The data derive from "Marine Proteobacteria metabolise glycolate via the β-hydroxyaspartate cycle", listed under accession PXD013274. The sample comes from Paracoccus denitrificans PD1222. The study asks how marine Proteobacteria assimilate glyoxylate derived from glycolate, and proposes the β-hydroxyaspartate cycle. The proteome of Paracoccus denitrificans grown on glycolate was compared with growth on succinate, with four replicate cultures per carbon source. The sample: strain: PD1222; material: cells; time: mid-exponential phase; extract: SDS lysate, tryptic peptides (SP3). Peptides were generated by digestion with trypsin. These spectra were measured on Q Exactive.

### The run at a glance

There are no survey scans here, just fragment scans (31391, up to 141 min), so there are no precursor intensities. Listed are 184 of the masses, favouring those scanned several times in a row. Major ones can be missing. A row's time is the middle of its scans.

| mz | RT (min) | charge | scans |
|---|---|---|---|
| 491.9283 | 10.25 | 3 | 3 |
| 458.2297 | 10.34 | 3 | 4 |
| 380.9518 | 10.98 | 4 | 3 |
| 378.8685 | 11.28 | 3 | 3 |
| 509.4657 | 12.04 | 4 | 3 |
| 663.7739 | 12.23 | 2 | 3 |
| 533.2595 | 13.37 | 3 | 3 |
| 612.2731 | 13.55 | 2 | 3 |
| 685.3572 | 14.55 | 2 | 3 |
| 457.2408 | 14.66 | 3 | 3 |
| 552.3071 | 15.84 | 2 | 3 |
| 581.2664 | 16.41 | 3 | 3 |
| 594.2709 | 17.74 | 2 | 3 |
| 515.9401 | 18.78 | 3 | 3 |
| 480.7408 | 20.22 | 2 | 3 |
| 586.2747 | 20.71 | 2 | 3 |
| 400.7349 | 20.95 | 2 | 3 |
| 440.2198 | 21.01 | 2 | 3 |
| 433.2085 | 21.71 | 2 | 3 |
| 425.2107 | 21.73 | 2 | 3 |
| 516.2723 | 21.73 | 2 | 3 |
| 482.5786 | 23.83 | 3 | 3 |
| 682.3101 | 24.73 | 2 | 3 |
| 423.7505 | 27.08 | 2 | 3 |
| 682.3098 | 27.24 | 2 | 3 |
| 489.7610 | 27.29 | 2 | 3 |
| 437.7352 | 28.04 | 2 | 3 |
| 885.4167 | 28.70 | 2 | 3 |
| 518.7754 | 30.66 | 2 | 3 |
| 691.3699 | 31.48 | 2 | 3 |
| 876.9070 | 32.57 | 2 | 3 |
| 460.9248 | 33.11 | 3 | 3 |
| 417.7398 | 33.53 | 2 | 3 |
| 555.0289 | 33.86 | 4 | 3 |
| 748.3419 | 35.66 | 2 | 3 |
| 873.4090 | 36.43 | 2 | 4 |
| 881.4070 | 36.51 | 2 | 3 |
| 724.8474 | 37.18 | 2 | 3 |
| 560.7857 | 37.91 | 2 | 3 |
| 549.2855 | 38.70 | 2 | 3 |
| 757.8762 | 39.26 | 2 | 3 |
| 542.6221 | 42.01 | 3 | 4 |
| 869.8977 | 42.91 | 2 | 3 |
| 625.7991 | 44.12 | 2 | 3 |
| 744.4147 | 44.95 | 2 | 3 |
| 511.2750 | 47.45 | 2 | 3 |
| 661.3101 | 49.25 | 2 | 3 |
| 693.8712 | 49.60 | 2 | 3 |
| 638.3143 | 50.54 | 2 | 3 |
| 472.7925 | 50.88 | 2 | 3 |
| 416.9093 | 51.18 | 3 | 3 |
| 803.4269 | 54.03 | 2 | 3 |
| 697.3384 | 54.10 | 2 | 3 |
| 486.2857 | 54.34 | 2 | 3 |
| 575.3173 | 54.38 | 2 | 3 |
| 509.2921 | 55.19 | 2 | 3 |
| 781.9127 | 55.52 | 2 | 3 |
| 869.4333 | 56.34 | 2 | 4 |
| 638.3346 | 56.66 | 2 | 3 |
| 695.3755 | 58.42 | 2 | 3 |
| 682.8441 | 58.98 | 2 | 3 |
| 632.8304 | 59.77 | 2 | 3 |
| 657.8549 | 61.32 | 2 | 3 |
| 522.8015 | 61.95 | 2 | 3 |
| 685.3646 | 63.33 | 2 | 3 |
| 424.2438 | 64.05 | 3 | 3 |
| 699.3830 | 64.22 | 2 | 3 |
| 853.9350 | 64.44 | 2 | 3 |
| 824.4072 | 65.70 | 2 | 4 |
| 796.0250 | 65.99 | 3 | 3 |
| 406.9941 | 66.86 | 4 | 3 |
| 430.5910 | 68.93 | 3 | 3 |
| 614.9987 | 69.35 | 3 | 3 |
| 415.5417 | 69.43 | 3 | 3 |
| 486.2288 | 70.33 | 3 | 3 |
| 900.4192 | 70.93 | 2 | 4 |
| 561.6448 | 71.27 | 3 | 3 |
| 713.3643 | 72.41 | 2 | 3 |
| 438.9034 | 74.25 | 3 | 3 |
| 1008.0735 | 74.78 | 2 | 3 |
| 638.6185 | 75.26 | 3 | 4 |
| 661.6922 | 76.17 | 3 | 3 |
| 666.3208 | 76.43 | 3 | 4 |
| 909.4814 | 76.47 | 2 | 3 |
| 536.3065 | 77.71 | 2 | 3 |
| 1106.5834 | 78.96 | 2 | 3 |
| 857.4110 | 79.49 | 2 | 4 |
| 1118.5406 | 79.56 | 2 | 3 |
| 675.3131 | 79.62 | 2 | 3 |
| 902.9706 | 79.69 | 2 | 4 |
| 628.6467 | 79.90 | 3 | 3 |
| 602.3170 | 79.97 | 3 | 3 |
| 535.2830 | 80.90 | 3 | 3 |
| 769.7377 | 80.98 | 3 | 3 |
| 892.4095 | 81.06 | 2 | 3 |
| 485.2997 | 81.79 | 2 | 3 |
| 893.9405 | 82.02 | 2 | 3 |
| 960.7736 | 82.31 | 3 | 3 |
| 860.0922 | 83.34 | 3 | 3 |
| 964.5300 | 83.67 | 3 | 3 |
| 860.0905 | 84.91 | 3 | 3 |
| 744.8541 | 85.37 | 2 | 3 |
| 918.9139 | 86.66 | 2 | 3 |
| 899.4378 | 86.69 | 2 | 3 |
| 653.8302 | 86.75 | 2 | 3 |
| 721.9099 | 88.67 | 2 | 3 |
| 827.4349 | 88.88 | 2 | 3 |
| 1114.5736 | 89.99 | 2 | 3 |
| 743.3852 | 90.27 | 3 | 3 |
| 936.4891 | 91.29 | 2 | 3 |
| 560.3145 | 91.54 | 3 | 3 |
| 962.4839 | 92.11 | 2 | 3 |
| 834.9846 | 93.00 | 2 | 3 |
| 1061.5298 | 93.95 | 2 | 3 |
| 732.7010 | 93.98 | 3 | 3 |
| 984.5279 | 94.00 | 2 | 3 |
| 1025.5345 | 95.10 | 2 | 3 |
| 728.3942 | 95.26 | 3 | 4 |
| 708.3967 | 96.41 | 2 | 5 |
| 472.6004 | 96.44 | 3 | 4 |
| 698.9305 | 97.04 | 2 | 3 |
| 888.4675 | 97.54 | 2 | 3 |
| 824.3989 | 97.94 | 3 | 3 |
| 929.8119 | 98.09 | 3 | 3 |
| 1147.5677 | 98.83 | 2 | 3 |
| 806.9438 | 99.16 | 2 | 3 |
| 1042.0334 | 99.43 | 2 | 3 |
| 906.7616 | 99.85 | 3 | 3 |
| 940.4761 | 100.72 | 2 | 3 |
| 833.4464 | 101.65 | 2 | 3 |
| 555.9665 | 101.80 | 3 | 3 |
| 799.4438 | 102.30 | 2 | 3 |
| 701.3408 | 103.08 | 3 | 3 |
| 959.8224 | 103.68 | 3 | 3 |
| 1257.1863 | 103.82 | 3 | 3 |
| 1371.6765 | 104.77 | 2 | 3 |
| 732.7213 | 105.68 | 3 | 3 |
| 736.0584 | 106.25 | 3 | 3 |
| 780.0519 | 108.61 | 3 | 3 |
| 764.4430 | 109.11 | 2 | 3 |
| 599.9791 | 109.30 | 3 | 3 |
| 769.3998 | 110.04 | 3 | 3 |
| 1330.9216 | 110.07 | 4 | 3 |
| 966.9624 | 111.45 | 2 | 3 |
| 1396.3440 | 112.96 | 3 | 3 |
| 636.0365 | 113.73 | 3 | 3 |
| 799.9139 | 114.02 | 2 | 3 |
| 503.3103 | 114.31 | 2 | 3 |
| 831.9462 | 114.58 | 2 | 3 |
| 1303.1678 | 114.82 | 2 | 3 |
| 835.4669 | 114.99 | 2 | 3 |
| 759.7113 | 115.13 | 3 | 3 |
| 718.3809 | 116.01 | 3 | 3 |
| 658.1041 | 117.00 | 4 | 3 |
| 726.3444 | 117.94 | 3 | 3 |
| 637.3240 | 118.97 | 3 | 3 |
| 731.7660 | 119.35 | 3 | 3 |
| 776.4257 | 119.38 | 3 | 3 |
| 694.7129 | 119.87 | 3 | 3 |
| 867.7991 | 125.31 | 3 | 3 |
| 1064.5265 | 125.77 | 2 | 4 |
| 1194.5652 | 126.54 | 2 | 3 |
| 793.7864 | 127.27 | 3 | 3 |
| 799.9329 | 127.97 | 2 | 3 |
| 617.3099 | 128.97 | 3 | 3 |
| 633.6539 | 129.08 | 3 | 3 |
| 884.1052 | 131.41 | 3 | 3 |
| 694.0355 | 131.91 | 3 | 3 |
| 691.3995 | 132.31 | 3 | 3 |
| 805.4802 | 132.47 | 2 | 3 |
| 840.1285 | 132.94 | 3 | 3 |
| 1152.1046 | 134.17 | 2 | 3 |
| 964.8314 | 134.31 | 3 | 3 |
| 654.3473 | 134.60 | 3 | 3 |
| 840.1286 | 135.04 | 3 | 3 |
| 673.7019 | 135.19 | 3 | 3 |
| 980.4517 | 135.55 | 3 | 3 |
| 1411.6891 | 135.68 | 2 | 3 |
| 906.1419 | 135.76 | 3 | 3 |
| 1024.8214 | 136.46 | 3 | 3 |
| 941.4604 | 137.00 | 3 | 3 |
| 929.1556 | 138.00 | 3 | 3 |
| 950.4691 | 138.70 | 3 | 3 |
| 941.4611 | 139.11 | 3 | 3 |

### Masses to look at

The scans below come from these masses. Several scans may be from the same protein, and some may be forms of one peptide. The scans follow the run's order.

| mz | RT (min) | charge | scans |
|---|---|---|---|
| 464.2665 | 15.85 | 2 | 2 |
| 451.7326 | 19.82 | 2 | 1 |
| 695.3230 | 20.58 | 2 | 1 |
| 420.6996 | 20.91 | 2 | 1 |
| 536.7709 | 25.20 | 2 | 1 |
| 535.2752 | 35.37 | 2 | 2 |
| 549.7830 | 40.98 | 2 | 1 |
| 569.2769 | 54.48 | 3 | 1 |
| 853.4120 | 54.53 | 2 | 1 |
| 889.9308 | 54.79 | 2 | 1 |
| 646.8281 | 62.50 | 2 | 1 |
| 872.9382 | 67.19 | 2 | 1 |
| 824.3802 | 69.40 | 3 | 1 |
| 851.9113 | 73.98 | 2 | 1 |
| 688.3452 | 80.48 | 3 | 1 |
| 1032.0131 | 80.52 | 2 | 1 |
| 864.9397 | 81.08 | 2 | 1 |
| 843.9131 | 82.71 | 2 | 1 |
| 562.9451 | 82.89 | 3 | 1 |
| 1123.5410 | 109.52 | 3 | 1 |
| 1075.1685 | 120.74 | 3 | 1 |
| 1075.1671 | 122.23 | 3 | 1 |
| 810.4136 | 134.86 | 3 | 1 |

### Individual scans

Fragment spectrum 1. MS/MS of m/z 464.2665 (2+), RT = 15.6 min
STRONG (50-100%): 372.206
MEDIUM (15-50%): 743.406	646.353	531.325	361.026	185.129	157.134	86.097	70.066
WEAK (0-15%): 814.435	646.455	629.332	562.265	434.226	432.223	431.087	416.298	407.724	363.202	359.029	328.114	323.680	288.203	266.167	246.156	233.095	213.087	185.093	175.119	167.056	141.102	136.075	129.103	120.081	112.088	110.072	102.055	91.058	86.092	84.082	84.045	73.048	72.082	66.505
Peak identities:
mz,ion
175.119,y1 +R
288.203,y2 +I
416.298,y3 +K
531.325,y4 +D
266.167,y4(2+)
646.353,y5 +D
323.680,y5(2+)
743.406,y6 +P
372.206,y6(2+)
814.435,y7 +A
407.724,y7(2+)
185.129,b2 +LA
629.332,y5-NH3
363.202,y6-H2O(2+)
157.134,a2
185.093,PD-CO internal
213.087,PD internal
328.114,PDD internal
70.066,P immonium
84.082,K-NH3 immonium
86.097,L/I immonium
112.088,R-NH3 immonium
Top hit: LAPDDKIR [0.99]

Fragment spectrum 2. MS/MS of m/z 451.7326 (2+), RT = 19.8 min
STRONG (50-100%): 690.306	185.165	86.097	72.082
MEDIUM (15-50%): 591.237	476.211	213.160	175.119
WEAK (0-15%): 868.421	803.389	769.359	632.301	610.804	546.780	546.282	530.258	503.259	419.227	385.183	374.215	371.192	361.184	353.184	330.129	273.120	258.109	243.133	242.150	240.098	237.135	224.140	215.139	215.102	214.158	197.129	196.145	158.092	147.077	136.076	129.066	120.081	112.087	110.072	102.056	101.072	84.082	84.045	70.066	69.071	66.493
Peak identities:
mz,ion
175.119,y1 +R
361.184,y3 +AD
476.211,y4 +D
591.237,y5 +D
690.306,y6 +V
803.389,y7 +L
213.160,b2 +VL
158.092,y1-NH3
273.120,y2-NH3
185.165,a2
215.102,VD internal
330.129,VDD internal
72.082,V immonium
86.097,L/I immonium
112.087,R-NH3 immonium
Top hit: VLVDDADR [0.99]
Likely co-fragmented peptide: IEQIVHEEQAR, 3+, precursor 451.24. Ions: b2 243.133, b3 371.192, y3 374.215, y4 503.259, y5 632.301, y6 769.359

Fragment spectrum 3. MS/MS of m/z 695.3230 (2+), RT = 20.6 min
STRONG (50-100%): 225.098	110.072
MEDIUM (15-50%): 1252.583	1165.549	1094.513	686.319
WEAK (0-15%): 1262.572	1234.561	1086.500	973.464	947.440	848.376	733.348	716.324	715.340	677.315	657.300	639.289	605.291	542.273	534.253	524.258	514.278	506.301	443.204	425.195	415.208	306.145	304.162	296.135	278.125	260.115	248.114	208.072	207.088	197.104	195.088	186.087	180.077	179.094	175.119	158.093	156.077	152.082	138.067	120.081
Peak identities:
mz,ion
175.119,y1 +R
304.162,y2 +E
534.253,y4 +TE
605.291,y5 +A
733.348,y6 +Q
848.376,y7 +D
947.440,y8 +V
1094.513,y9 +F
1165.549,y10 +A
1252.583,y11 +S
225.098,b2 +HS
296.135,b3 +A
443.204,b4 +F
542.273,b5 +V
657.300,b6 +D
158.093,y1-NH3
715.340,y6-H2O
716.324,y6-NH3
1234.561,y11-H2O
207.088,b2-H2O
278.125,b3-H2O
425.195,b4-H2O
524.258,b5-H2O
639.289,b6-H2O
197.104,a2
415.208,a4
514.278,a5
686.319,prec-H2O(2+)
306.145,SAF internal
110.072,H immonium
120.081,F immonium
Top hit: HSAFVDQATEER [0.99]

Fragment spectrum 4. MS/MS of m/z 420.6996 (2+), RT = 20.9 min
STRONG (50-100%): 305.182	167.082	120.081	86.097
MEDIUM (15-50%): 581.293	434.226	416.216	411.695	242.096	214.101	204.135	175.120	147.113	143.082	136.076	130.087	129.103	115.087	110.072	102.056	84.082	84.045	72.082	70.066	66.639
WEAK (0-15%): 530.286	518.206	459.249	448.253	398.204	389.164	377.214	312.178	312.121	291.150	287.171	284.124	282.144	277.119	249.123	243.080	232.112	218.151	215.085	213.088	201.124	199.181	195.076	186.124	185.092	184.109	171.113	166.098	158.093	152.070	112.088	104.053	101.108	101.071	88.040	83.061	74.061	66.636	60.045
Peak identities:
mz,ion
147.113,y1 +K
204.135,y2 +G
305.182,y3 +T
434.226,y4 +E
581.293,y5 +F
291.150,y5(2+)
129.103,y1-H2O
130.087,y1-NH3
186.124,y2-H2O
287.171,y3-H2O
416.216,y4-H2O
282.144,y5-H2O(2+)
242.096,b2-H2O
243.080,b2-NH3
389.164,b3-H2O
518.206,b4-H2O
101.071,a1
232.112,a2
411.695,prec-H2O(2+)
249.123,FE-CO internal
277.119,FE internal
74.061,T immonium
84.045,E-H2O immonium
84.082,K-NH3 immonium
101.108,K immonium
102.056,E immonium
104.053,M immonium
120.081,F immonium
Top hit: QMFETGK [0.99]

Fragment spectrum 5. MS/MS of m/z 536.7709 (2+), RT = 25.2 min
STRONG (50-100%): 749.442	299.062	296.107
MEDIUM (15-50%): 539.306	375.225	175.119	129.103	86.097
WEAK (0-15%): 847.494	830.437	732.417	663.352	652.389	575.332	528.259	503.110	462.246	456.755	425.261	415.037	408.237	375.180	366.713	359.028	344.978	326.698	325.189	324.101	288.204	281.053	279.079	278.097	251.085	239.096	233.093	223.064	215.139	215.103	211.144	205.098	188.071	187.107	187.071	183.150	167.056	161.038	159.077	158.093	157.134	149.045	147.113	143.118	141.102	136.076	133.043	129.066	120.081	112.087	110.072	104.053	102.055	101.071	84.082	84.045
Peak identities:
mz,ion
175.119,y1 +R
288.204,y2 +I
425.261,y3 +H
539.306,y4 +N
652.389,y5 +L
326.698,y5(2+)
749.442,y6 +P
375.225,y6(2+)
456.755,y7(2+) +Y
324.101,b2 +C[+57.0215]Y
158.093,y1-NH3
408.237,y3-NH3
732.417,y6-NH3
366.713,y6-NH3(2+)
133.043,a1
296.107,a2
528.259,prec-NH3(2+)
183.150,PL-CO internal
211.144,PL internal
325.189,PLN internal
462.246,PLNH internal
575.332,PLNHI internal
86.097,L/I immonium
110.072,H immonium
112.087,R-NH3 immonium
136.076,Y immonium
Top hit: C[+57.0215]YPLNHIR [0.99]

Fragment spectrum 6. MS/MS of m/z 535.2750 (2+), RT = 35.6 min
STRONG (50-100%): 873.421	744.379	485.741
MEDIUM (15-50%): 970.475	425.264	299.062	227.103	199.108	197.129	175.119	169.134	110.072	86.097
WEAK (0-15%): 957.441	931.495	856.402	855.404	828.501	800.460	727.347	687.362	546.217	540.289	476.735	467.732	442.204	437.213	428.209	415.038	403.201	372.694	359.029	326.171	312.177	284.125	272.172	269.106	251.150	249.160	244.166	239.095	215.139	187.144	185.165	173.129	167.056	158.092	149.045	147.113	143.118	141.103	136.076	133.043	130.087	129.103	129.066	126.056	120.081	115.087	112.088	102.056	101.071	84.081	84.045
Peak identities:
mz,ion
175.119,y1 +R
312.177,y2 +H
425.264,y3 +L
540.289,y4 +D
687.362,y5 +F
744.379,y6 +G
372.694,y6(2+)
873.421,y7 +E
437.213,y7(2+)
970.475,y8 +P
485.741,y8(2+)
197.129,b2 +VP
326.171,b3 +E
158.092,y1-NH3
727.347,y6-NH3
855.404,y7-H2O
856.402,y7-NH3
428.209,y7-H2O(2+)
476.735,y8-H2O(2+)
169.134,a2
199.108,PE-CO internal
227.103,PE internal
251.150,LH internal
284.125,PEG internal
546.217,PEGFD internal
84.045,E-H2O immonium
86.097,L/I immonium
102.056,E immonium
110.072,H immonium
112.088,R-NH3 immonium
120.081,F immonium
Top hit: VPEGFDLHR [0.99]

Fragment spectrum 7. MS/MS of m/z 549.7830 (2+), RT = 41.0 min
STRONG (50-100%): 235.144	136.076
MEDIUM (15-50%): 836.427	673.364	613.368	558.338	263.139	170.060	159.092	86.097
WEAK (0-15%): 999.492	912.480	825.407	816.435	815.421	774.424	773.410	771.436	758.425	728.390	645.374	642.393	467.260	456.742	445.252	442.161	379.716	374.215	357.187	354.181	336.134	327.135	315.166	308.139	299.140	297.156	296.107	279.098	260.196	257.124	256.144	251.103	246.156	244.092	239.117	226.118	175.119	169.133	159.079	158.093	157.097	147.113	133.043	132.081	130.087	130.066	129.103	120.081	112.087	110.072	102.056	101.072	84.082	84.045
Peak identities:
mz,ion
175.119,y1 +R
246.156,y2 +A
374.215,y3 +Q
445.252,y4 +A
558.338,y5 +L
673.364,y6 +D
836.427,y7 +Y
999.492,y8 +Y
263.139,b2 +VY
158.093,y1-NH3
357.187,y3-NH3
235.144,a2
251.103,YD-CO internal
279.098,YD internal
299.140,YY-CO internal
327.135,YY internal
442.161,YYD internal
84.045,Q-NH3 immonium
86.097,L/I immonium
101.072,Q immonium
112.087,R-NH3 immonium
136.076,Y immonium
Top hit: VYYDLAQAR [0.99]

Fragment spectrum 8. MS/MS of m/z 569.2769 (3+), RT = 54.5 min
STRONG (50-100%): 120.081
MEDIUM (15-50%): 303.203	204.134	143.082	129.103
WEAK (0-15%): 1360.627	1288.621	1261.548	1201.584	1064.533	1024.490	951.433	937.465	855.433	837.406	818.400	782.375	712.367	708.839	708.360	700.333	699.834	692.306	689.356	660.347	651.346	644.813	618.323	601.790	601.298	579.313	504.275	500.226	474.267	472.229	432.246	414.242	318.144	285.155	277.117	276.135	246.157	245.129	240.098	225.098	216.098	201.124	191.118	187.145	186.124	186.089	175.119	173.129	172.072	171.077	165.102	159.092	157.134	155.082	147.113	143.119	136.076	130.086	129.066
Peak identities:
mz,ion
147.113,y1 +K
204.134,y2 +G
303.203,y3 +V
432.246,y4 +E
579.313,y5 +F
708.360,y6 +E
837.406,y7 +E
951.433,y8 +N
1064.533,y9 +L
1201.584,y10 +H
601.298,y10(2+)
1288.621,y11 +S
644.813,y11(2+)
708.839,y12(2+) +Q
782.375,y13(2+) +F
143.082,b2 +AA
129.103,y1-H2O
130.086,y1-NH3
186.124,y2-H2O
699.834,y12-H2O(2+)
700.333,y12-NH3(2+)
216.098,QS internal
225.098,SH internal
276.135,FQ internal
277.117,EF internal
500.226,FQSH internal
120.081,F immonium
Top hit: AAFQSHLNEEFEVGK [0.99]

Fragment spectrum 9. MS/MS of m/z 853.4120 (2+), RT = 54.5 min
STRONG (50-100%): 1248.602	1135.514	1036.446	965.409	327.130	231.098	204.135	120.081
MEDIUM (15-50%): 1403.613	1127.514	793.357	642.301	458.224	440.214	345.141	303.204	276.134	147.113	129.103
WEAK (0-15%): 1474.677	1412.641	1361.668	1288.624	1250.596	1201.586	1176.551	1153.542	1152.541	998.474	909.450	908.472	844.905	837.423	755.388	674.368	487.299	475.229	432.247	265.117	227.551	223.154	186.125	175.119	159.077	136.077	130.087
Same neutral mass as scan 8, at another charge and at about the same time. Recurring here: that scan's y1, y2, y3, y4, y10 and y11.
Peak identities:
mz,ion
147.113,y1 +K
204.135,y2 +G
303.204,y3 +V
432.247,y4 +E
1201.586,y10
1288.624,y11 +S
642.301,b6
755.388,b7 +L
998.474,b9 +NE
1127.514,b10 +E
1403.613,b12 +FE
129.103,y1-H2O
130.087,y1-NH3
186.125,y2-H2O
844.905,prec-NH3(2+)
120.081,F immonium
Top hit: AAFQSHLNEEFEVGK [0.99]

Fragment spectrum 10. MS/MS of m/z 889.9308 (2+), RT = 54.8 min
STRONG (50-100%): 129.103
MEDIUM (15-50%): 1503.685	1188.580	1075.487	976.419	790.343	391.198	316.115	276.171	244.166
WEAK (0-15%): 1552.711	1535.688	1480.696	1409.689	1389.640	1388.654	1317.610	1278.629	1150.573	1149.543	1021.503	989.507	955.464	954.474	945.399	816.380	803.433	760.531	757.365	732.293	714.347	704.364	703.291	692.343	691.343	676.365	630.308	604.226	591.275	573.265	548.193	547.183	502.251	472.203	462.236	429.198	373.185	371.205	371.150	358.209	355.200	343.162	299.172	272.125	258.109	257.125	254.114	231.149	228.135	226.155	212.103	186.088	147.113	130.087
Peak identities:
mz,ion
147.113,y1 +K
244.166,y2 +P
502.251,y4 +EE
630.308,y5 +Q
790.343,y6 +C[+57.0215]
976.419,y7 +W
1075.487,y8 +V
1188.580,y9 +I
1317.610,y10 +E
1388.654,y11 +A
1503.685,y12 +D
816.380,y13(2+) +K
276.171,b2 +FK
391.198,b3 +D
462.236,b4 +A
591.275,b5 +E
704.364,b6 +I
803.433,b7 +V
989.507,b8 +W
1149.543,b9 +C[+57.0215]
1535.688,b12 +QEE
129.103,y1-H2O
130.087,y1-NH3
226.155,y2-H2O
355.200,y3-H2O
373.185,b3-H2O
573.265,b5-H2O
676.365,a6
258.109,QE internal
316.115,DAE internal
429.198,DAEI internal
547.183,C[+57.0215]QEE internal
Top hit: FKDAEIVWC[+57.0215]QEEPK [0.90]
Likely co-fragmented peptide: LNAAMQQSEIGFEPNK, 2+, precursor 888.93. Ions: b2 228.135, b3 299.172, y3 358.209, y6 691.343, b7 757.365

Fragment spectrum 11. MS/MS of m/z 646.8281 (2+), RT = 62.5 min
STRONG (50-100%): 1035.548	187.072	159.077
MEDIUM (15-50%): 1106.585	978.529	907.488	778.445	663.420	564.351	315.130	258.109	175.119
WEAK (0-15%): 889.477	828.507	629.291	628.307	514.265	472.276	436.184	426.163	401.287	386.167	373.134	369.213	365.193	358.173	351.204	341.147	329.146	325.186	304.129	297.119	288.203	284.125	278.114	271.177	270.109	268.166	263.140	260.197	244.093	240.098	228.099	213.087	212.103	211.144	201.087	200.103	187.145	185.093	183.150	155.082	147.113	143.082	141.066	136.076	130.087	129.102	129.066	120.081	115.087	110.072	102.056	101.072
Peak identities:
mz,ion
175.119,y1 +R
288.203,y2 +L
401.287,y3 +I
564.351,y4 +Y
663.420,y5 +V
778.445,y6 +D
907.488,y7 +E
978.529,y8 +A
1035.548,y9 +G
1106.585,y10 +A
187.072,b2 +DA
258.109,b3 +A
315.130,b4 +G
386.167,b5 +A
271.177,y2-NH3
889.477,y7-H2O
240.098,b3-H2O
297.119,b4-H2O
159.077,a2
358.173,a5
101.072,AG-CO internal
115.087,AA-CO internal
129.066,AG internal
143.082,AA internal
200.103,AAG internal
201.087,AE internal
263.140,VY internal
329.146,AGAE internal
373.134,GAED internal
102.056,E immonium
136.076,Y immonium
Top hit: DAAGAEDVYILR [0.99]

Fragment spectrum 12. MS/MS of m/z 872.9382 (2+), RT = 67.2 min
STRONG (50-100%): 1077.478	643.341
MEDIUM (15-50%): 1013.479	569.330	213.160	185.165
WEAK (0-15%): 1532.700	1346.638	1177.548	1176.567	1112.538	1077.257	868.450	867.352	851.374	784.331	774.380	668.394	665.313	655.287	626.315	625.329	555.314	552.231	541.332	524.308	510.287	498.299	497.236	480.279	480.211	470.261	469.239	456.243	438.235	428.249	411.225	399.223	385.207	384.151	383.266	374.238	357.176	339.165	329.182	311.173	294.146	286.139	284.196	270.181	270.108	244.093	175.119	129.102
Peak identities:
mz,ion
294.146,y2 +M[+15.9949]K
552.231,y4 +EE
665.313,y5 +I
851.374,y7 +GE
1077.478,y9 +PE
1346.638,y12 +GLV
1532.700,y14 +AD
213.160,b2 +LV
284.196,b3 +A
399.223,b4 +D
456.243,b5 +G
569.330,b6 +L
668.394,b7 +V
129.102,y1-H2O
1013.479,y9-CH4SO
1112.538,y10-CH4SO
438.235,b5-H2O
185.165,a2
428.249,a5
541.332,a6
244.093,ADG internal
270.181,GLV internal
286.139,VAD internal
357.176,ADGL internal
385.207,DGLV internal
655.287,PEGEIE internal
Top hit: LVADGLVPEGEIEEM[+15.9949]K [0.99]

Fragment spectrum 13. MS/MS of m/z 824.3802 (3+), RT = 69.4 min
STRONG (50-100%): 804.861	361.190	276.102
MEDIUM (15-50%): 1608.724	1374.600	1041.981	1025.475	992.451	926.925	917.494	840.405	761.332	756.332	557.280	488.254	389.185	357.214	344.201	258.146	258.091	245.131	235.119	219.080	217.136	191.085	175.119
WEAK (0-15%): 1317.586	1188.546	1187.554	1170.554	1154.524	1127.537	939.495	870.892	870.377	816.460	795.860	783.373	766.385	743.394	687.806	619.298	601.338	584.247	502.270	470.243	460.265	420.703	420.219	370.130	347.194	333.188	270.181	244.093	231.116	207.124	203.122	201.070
Peak identities:
mz,ion
175.119,y1 +R
333.188,y3 +SA
420.219,y4 +S
557.280,y5 +H
783.373,y7 +PE
840.405,y8 +G
420.703,y8(2+)
1025.475,y10 +GQ
1154.524,y11 +E
1317.586,y12 +Y
1374.600,y13 +G
687.806,y13(2+)
756.332,y14(2+) +H
1608.724,y15 +P
804.861,y15(2+)
870.377,y16(2+) +M
926.925,y17(2+) +L
992.451,y18(2+) +M
1041.981,y19(2+) +V
1170.554,y22(2+) +SGL
219.080,b2 +MS
276.102,b3 +G
389.185,b4 +L
488.254,b5 +V
619.298,b6 +M
795.860,y15-H2O(2+)
201.070,b2-H2O
258.091,b3-H2O
470.243,b5-H2O
191.085,a2
361.190,a4
203.122,VM-CO internal
207.124,PH-CO internal
217.136,ML-CO internal
231.116,VM internal
235.119,PH internal
245.131,ML internal
258.146,SGL internal
270.181,GLV internal
344.201,LVM internal
357.214,SGLV internal
584.247,PHGYE internal
Top hit: MSGLVMLMPHGYEGQGPEHSSAR [0.99]

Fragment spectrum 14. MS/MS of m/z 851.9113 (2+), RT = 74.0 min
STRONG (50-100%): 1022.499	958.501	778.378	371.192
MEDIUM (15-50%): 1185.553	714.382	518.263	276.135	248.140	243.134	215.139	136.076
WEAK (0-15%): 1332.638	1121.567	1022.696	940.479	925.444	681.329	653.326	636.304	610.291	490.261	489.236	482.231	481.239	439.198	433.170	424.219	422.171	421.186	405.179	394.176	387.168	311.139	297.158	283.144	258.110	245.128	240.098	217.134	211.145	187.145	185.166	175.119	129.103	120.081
Peak identities:
mz,ion
482.231,y4
610.291,y5 +Q
1185.553,y10
1332.638,y11 +F
243.134,b2 +LE
371.192,b3 +Q
518.263,b4 +F
681.329,b5 +Y
778.378,b6 +P
925.444,b7 +F
1022.499,b8 +P
129.103,y1-H2O
714.382,y7-CH4SO
958.501,y9-CH4SO
1121.567,y10-CH4SO
215.139,a2
653.326,a5
217.134,PF-CO internal
240.098,EQ-H2O internal
245.128,PF internal
248.140,QF-CO internal
258.110,EQ internal
276.135,QF internal
283.144,FY-CO internal
297.158,PAQ internal
311.139,FY internal
387.168,EQF-H2O internal
405.179,EQF internal
439.198,QFY internal
120.081,F immonium
136.076,Y immonium
Top hit: LEQFYPFPAQTM[+15.9949]SK [0.99]

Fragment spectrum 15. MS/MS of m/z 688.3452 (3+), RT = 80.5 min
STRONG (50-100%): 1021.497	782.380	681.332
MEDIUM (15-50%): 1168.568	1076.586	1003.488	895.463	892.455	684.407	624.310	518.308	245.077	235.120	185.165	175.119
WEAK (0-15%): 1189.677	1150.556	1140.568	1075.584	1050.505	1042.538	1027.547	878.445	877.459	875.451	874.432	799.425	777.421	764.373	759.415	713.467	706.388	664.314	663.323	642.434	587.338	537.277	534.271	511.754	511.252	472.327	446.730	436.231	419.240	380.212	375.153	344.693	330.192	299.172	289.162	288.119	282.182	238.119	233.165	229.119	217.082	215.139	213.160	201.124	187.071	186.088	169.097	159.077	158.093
Peak identities:
mz,ion
175.119,y1 +R
289.162,y2 +N
436.231,y3 +F
537.277,y4 +T
624.310,y5 +S
681.332,y6 +G
782.380,y7 +T
895.463,y8 +L
1042.538,y9 +F
235.120,b2 +HP
419.240,b4 +LA
518.308,b5 +V
706.388,b7 +ST
777.421,b8 +A
892.455,b9 +D
446.730,b9(2+)
1021.497,b10 +E
511.252,b10(2+)
1168.568,b11 +F
158.093,y1-NH3
663.323,y6-H2O
764.373,y7-H2O
877.459,y8-H2O
878.445,y8-NH3
330.192,b3-H2O
344.693,b7-H2O(2+)
759.415,b8-H2O
380.212,b8-H2O(2+)
1003.488,b10-H2O
1150.556,b11-H2O
1140.568,a11
159.077,TG internal
187.071,AD internal
215.139,LT internal
217.082,DE-CO internal
245.077,DE internal
282.182,PLA internal
288.119,TAD internal
375.153,STAD internal
511.754,b10(2+) M+1
Top hit: HPLAVSTADEFLTGSTFNR [0.99]

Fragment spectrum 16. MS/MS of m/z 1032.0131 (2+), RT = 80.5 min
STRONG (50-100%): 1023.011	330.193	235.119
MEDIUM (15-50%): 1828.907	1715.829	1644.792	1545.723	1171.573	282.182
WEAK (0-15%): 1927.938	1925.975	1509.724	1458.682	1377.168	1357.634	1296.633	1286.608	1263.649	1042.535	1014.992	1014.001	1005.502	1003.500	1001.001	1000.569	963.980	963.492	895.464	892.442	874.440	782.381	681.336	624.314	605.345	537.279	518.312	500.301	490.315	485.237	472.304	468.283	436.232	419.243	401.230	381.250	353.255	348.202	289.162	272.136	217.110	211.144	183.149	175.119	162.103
Same neutral mass as scan 15, at another charge and at about the same time. Shared peaks include that scan's y2, y3, y4, y5, y6, y7, y8 and y9.
Peak identities:
mz,ion
175.119,y1 +R
289.162,y2 +N
436.232,y3 +F
537.279,y4 +T
624.314,y5 +S
681.336,y6 +G
782.381,y7 +T
895.464,y8 +L
1042.535,y9 +F
1171.573,y10 +E
1286.608,y11 +D
1357.634,y12 +A
1458.682,y13 +T
1545.723,y14 +S
1644.792,y15 +V
1715.829,y16 +A
1828.907,y17 +L
1925.975,y18 +P
963.492,y18(2+)
235.119,b2 +HP
348.202,b3 +L
419.243,b4 +A
518.312,b5 +V
605.345,b6 +S
892.442,b9 +TAD
272.136,y2-NH3
217.110,b2-H2O
330.193,b3-H2O
401.230,b4-H2O
500.301,b5-H2O
874.440,b9-H2O
1003.500,b10-H2O
1263.649,b12-H2O
490.315,a5
1023.011,prec-H2O(2+)
183.149,PL-CO internal
211.144,PL internal
282.182,PLA internal
381.250,PLAV internal
468.283,PLAVS internal
Top hit: HPLAVSTADEFLTGSTFNR [0.99]

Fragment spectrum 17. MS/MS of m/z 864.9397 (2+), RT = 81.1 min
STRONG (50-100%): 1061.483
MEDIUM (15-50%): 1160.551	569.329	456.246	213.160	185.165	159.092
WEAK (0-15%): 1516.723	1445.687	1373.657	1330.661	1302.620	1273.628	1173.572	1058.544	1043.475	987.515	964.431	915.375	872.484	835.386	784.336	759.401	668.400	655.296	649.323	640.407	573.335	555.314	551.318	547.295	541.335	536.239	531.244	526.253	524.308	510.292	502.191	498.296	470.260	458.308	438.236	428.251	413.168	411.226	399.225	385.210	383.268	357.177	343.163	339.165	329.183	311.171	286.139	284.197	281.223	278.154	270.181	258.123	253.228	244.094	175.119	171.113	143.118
Compared with scan 12, this peptide measures about 16.00 Da lighter. Shared peaks include that scan's b2, b3, b4, b5, b6 and b7. Shifted by that mass: scan 12's y2 to 278.154, y4 to 536.239, y5 to 649.323, y7 to 835.386, y9 to 1061.483.
Peak identities:
mz,ion
278.154,y2 +MK
536.239,y4 +EE
649.323,y5 +I
835.386,y7 +GE
964.431,y8 +E
1061.483,y9 +P
531.244,y9(2+)
1160.551,y10 +V
1273.628,y11 +L
1330.661,y12 +G
1445.687,y13 +D
1516.723,y14 +A
213.160,b2 +LV
284.197,b3 +A
399.225,b4 +D
456.246,b5 +G
569.329,b6 +L
668.400,b7 +V
1043.475,y9-H2O
438.236,b5-H2O
551.318,b6-H2O
185.165,a2
428.251,a5
541.335,a6
640.407,a7
244.094,ADG internal
270.181,GLV internal
286.139,VAD internal
343.163,VADG internal
357.177,ADGL internal
385.210,DGLV internal
413.168,PEGE internal
526.253,PEGEI internal
655.296,PEGEIE internal
Top hit: LVADGLVPEGEIEEMK [0.99]
Likely co-fragmented peptide: AVWAEDADIADDAVIR, 2+, precursor 865.42. Ions: b2 171.113, y1 175.119, y4 458.308, y5 573.335, y7 759.401, y8 872.484, y9 987.515, y10 1058.544, y11 1173.572, y12 1302.620, y13 1373.657

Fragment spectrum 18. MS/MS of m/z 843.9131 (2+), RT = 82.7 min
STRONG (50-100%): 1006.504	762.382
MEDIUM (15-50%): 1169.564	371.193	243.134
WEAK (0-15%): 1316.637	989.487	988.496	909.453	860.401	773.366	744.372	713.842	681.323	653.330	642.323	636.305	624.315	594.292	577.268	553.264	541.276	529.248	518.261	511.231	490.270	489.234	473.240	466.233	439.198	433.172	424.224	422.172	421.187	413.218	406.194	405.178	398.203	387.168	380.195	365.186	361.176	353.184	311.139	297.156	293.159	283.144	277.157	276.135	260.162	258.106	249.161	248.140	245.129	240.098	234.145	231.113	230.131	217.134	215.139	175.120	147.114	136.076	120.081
Against scan 14, the neutral mass is about 16.00 Da lighter. Shared peaks include that scan's b2, b3, b4 and b5. Shifted by that mass: that scan's y4 to 466.233, y5 to 594.292, y10 to 1169.564, y11 to 1316.637.
Peak identities:
mz,ion
147.114,y1 +K
234.145,y2 +S
365.186,y3 +M
466.233,y4 +T
594.292,y5 +Q
762.382,y7 +PA
909.453,y8 +F
1006.504,y9 +P
1169.564,y10 +Y
1316.637,y11 +F
243.134,b2 +LE
371.193,b3 +Q
518.261,b4 +F
681.323,b5 +Y
577.268,y5-NH3
744.372,y7-H2O
988.496,y9-H2O
713.842,y12-H2O(2+)
353.184,b3-H2O
215.139,a2
490.270,a4
653.330,a5
217.134,PF-CO internal
245.129,PF internal
248.140,QF-CO internal
276.135,QF internal
283.144,FY-CO internal
297.156,PAQ internal
311.139,FY internal
387.168,EQF-H2O internal
398.203,PAQT internal
405.178,EQF internal
413.218,PFPA internal
439.198,QFY internal
529.248,PAQTM internal
541.276,PFPAQ internal
642.323,PFPAQT internal
120.081,F immonium
136.076,Y immonium
Top hit: LEQFYPFPAQTMSK [0.99]

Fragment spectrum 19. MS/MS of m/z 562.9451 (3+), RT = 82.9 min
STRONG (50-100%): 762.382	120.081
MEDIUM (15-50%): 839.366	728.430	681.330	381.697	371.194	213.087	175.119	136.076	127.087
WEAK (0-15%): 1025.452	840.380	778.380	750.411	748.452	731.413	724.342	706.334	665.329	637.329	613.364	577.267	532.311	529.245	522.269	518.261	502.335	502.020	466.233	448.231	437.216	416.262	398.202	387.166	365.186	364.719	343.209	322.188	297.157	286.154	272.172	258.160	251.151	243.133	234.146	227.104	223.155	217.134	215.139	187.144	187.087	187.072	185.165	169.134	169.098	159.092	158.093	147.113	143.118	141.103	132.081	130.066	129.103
The same neutral mass as scan 18, at another charge and at about the same time. The peaks in common include that scan's b3, b4, b5, y1, y2, y3, y4 and y7.
Peak identities:
mz,ion
147.113,y1 +K
234.146,y2 +S
365.186,y3 +M
466.233,y4 +T
665.329,y6 +AQ
762.382,y7 +P
381.697,y7(2+)
243.133,b2 +LE
371.194,b3 +Q
518.261,b4 +F
681.330,b5 +Y
778.380,b6 +P
129.103,y1-H2O
577.267,y5-NH3
215.139,a2
141.103,PA-CO internal
169.098,PA internal
297.157,PAQ internal
398.202,PAQT internal
529.245,PAQTM internal
120.081,F immonium
136.076,Y immonium
Top hit: LEQFYPFPAQTMSK [0.99]

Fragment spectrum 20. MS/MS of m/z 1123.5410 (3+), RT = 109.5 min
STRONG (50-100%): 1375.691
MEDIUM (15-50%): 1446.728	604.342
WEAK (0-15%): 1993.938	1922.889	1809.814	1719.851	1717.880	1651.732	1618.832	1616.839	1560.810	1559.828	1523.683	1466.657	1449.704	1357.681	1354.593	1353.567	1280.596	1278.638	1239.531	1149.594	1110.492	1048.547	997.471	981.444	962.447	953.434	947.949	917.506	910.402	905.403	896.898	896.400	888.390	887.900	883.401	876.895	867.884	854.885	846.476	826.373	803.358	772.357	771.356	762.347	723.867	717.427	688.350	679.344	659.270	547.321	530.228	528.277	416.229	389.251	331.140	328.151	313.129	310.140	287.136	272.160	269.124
Peak identities:
mz,ion
389.251,y3 +LTR
547.321,y5 +SA
604.342,y6 +G
717.427,y7 +I
846.476,y8 +E
917.506,y9 +A
1048.547,y10 +M
1149.594,y11 +T
1278.638,y12 +E
1375.691,y13 +P
688.350,y13(2+)
1446.728,y14 +A
723.867,y14(2+)
1616.839,y16 +GI
1717.880,y17 +T
331.140,b3 +WSG
910.402,b8
981.444,b9 +A
1110.492,b10 +E
1239.531,b11 +E
1353.567,b12 +N
1466.657,b13 +L
1523.683,b14 +G
762.347,b14(2+)
1651.732,b15 +Q
826.373,b15(2+)
876.895,b16(2+) +T
1809.814,b17 +G
905.403,b17(2+)
1922.889,b18 +I
1993.938,b19 +A
997.471,b19(2+)
1357.681,y13-H2O
679.344,y13-H2O(2+)
313.129,b3-H2O
867.884,b16-H2O(2+)
896.400,b17-H2O(2+)
896.898,b17-NH3(2+)
953.434,b18-NH3(2+)
269.124,GQT-H2O internal
272.160,TGI internal
287.136,GQT internal
310.140,PET-H2O internal
328.151,PET internal
530.228,PETMA internal
659.270,PETMAE internal
Top hit: WSGIEAEHAEENLGQTGIAPETMAEIGSALTR [0.99]

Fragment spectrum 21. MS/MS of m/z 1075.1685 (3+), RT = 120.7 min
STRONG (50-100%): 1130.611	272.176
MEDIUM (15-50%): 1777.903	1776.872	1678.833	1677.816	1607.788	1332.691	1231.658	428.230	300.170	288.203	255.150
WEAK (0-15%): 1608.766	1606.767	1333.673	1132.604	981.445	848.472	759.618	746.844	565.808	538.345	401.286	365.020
Peak identities:
mz,ion
288.203,y2 +LR
401.286,y3 +I
538.345,y4 +H
848.472,y6 +YF
1130.611,y9 +PAN
565.808,y9(2+)
1231.658,y10 +T
1332.691,y11 +T
1606.767,y13 +NC[+57.0215]
1677.816,y14 +A
1776.872,y15 +V
300.170,b2 +WL
428.230,b3 +Q
272.176,a2
1678.833,y14 M+1
Top hit: WLQMC[+57.0215]AEDNWIVANC[+57.0215]TTPANYFHILR [0.90]

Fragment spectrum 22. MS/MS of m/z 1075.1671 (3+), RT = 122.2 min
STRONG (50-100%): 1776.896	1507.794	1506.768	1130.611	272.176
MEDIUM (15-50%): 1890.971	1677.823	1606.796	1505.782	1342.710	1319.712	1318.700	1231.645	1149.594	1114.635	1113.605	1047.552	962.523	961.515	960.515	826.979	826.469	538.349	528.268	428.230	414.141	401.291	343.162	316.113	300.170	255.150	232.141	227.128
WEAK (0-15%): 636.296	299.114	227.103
Same precursor as scan 21. The peaks in common include that scan's b3, y3, y4, y9, y10, y13, y14 and y15.
Peak identities:
mz,ion
401.291,y3 +ILR
538.349,y4 +H
962.523,y7 +NYF
1130.611,y9 +PA
1231.645,y10 +T
1606.796,y13 +NC[+57.0215]T
1677.823,y14 +A
1776.896,y15 +V
300.170,b2 +WL
428.230,b3 +Q
1113.605,y9-NH3
272.176,a2
316.113,AED internal
Top hit: WLQMC[+57.0215]AEDNWIVANC[+57.0215]TTPANYFHILR [0.90]

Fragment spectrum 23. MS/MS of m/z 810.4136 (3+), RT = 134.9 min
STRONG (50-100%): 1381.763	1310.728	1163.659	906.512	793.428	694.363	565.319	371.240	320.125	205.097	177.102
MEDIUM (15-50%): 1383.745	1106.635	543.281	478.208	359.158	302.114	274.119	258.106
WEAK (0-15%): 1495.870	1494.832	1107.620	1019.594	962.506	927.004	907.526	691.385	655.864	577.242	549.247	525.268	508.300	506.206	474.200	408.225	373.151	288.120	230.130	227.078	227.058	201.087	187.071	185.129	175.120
Peak identities:
mz,ion
175.120,y1 +R
371.240,y3 +PV
508.300,y4 +H
565.319,y5 +G
694.363,y6 +E
793.428,y7 +V
906.512,y8 +L
1019.594,y9 +L
1106.635,y10 +S
1163.659,y11 +G
1310.728,y12 +F
655.864,y12(2+)
1381.763,y13 +A
691.385,y13(2+)
1494.832,y14 +L
927.004,y18(2+)
962.506,y19(2+) +A
205.097,b2 +GF
320.125,b3 +D
506.206,b4 +W
577.242,b5 +A
302.114,b3-H2O
177.102,a2
478.208,a4
549.247,a5
185.129,AL internal
187.071,GE internal
201.087,EA internal
288.120,TGE internal
359.158,ATGE internal
373.151,DWA internal
474.200,DWAT internal
Top hit: GFDWATGEALAFGSLLVEGHPVR [0.99]

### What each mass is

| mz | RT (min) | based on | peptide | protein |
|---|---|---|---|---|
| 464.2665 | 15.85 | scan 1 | LAPDDKIR | 2-oxoglutarate dehydrogenase E1 component (A1AZH3) |
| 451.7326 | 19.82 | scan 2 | VLVDDADR | 2-oxoglutarate dehydrogenase E1 component (A1AZH3) |
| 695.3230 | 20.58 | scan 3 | HSAFVDQATEER | 2-oxoglutarate dehydrogenase E1 component (A1AZH3) |
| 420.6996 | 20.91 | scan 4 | QMFETGK | 2-oxoglutarate dehydrogenase E1 component (A1AZH3) |
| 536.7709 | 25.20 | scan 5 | C[+57.0215]YPLNHIR | 2-oxoglutarate dehydrogenase E1 component (A1AZH3) |
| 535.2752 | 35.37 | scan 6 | VPEGFDLHR | 2-oxoglutarate dehydrogenase E1 component (A1AZH3) |
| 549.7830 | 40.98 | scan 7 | VYYDLAQAR | 2-oxoglutarate dehydrogenase E1 component (A1AZH3) |
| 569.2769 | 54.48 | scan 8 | AAFQSHLNEEFEVGK | 2-oxoglutarate dehydrogenase E1 component (A1AZH3) |
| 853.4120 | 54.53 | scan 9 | AAFQSHLNEEFEVGK | 2-oxoglutarate dehydrogenase E1 component (A1AZH3) |
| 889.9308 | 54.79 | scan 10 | FKDAEIVWC[+57.0215]QEEPK | 2-oxoglutarate dehydrogenase E1 component (A1AZH3) |
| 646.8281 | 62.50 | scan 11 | DAAGAEDVYILR | 2-oxoglutarate dehydrogenase E1 component (A1AZH3) |
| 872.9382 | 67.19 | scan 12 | LVADGLVPEGEIEEM[+15.9949]K | 2-oxoglutarate dehydrogenase E1 component (A1AZH3) |
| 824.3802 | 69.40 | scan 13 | MSGLVMLMPHGYEGQGPEHSSAR | 2-oxoglutarate dehydrogenase E1 component (A1AZH3) |
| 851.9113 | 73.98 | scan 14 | LEQFYPFPAQTM[+15.9949]SK | 2-oxoglutarate dehydrogenase E1 component (A1AZH3) |
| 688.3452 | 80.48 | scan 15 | HPLAVSTADEFLTGSTFNR | 2-oxoglutarate dehydrogenase E1 component (A1AZH3) |
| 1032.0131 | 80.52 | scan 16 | HPLAVSTADEFLTGSTFNR | 2-oxoglutarate dehydrogenase E1 component (A1AZH3) |
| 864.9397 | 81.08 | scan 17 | LVADGLVPEGEIEEMK | 2-oxoglutarate dehydrogenase E1 component (A1AZH3) |
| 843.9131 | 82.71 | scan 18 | LEQFYPFPAQTMSK | 2-oxoglutarate dehydrogenase E1 component (A1AZH3) |
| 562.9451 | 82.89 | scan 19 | LEQFYPFPAQTMSK | 2-oxoglutarate dehydrogenase E1 component (A1AZH3) |
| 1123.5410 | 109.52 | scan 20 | WSGIEAEHAEENLGQTGIAPETMAEIGSALTR | 2-oxoglutarate dehydrogenase E1 component (A1AZH3) |
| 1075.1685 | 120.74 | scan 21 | WLQMC[+57.0215]AEDNWIVANC[+57.0215]TTPANYFHILR | 2-oxoglutarate dehydrogenase E1 component (A1AZH3) |
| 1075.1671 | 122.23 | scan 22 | WLQMC[+57.0215]AEDNWIVANC[+57.0215]TTPANYFHILR | 2-oxoglutarate dehydrogenase E1 component (A1AZH3) |
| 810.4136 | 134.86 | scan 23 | GFDWATGEALAFGSLLVEGHPVR | 2-oxoglutarate dehydrogenase E1 component (A1AZH3) |

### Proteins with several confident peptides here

- Scans 1, 2, 3, 4, 5, 6, 7, 8, 9, 10, 11, 12, 13, 14, 15, 16, 17, 18, 19, 20, 21, 22 and 23: 17 peptides of 2-oxoglutarate dehydrogenase E1 component (Pden_0555, A1AZH3). These scans cover residues 530-560, 574-614, 625-654, 669-688, 753-775, 779-804, 826-852, 859-866, 875-909 and 914-927 of its 988 residues.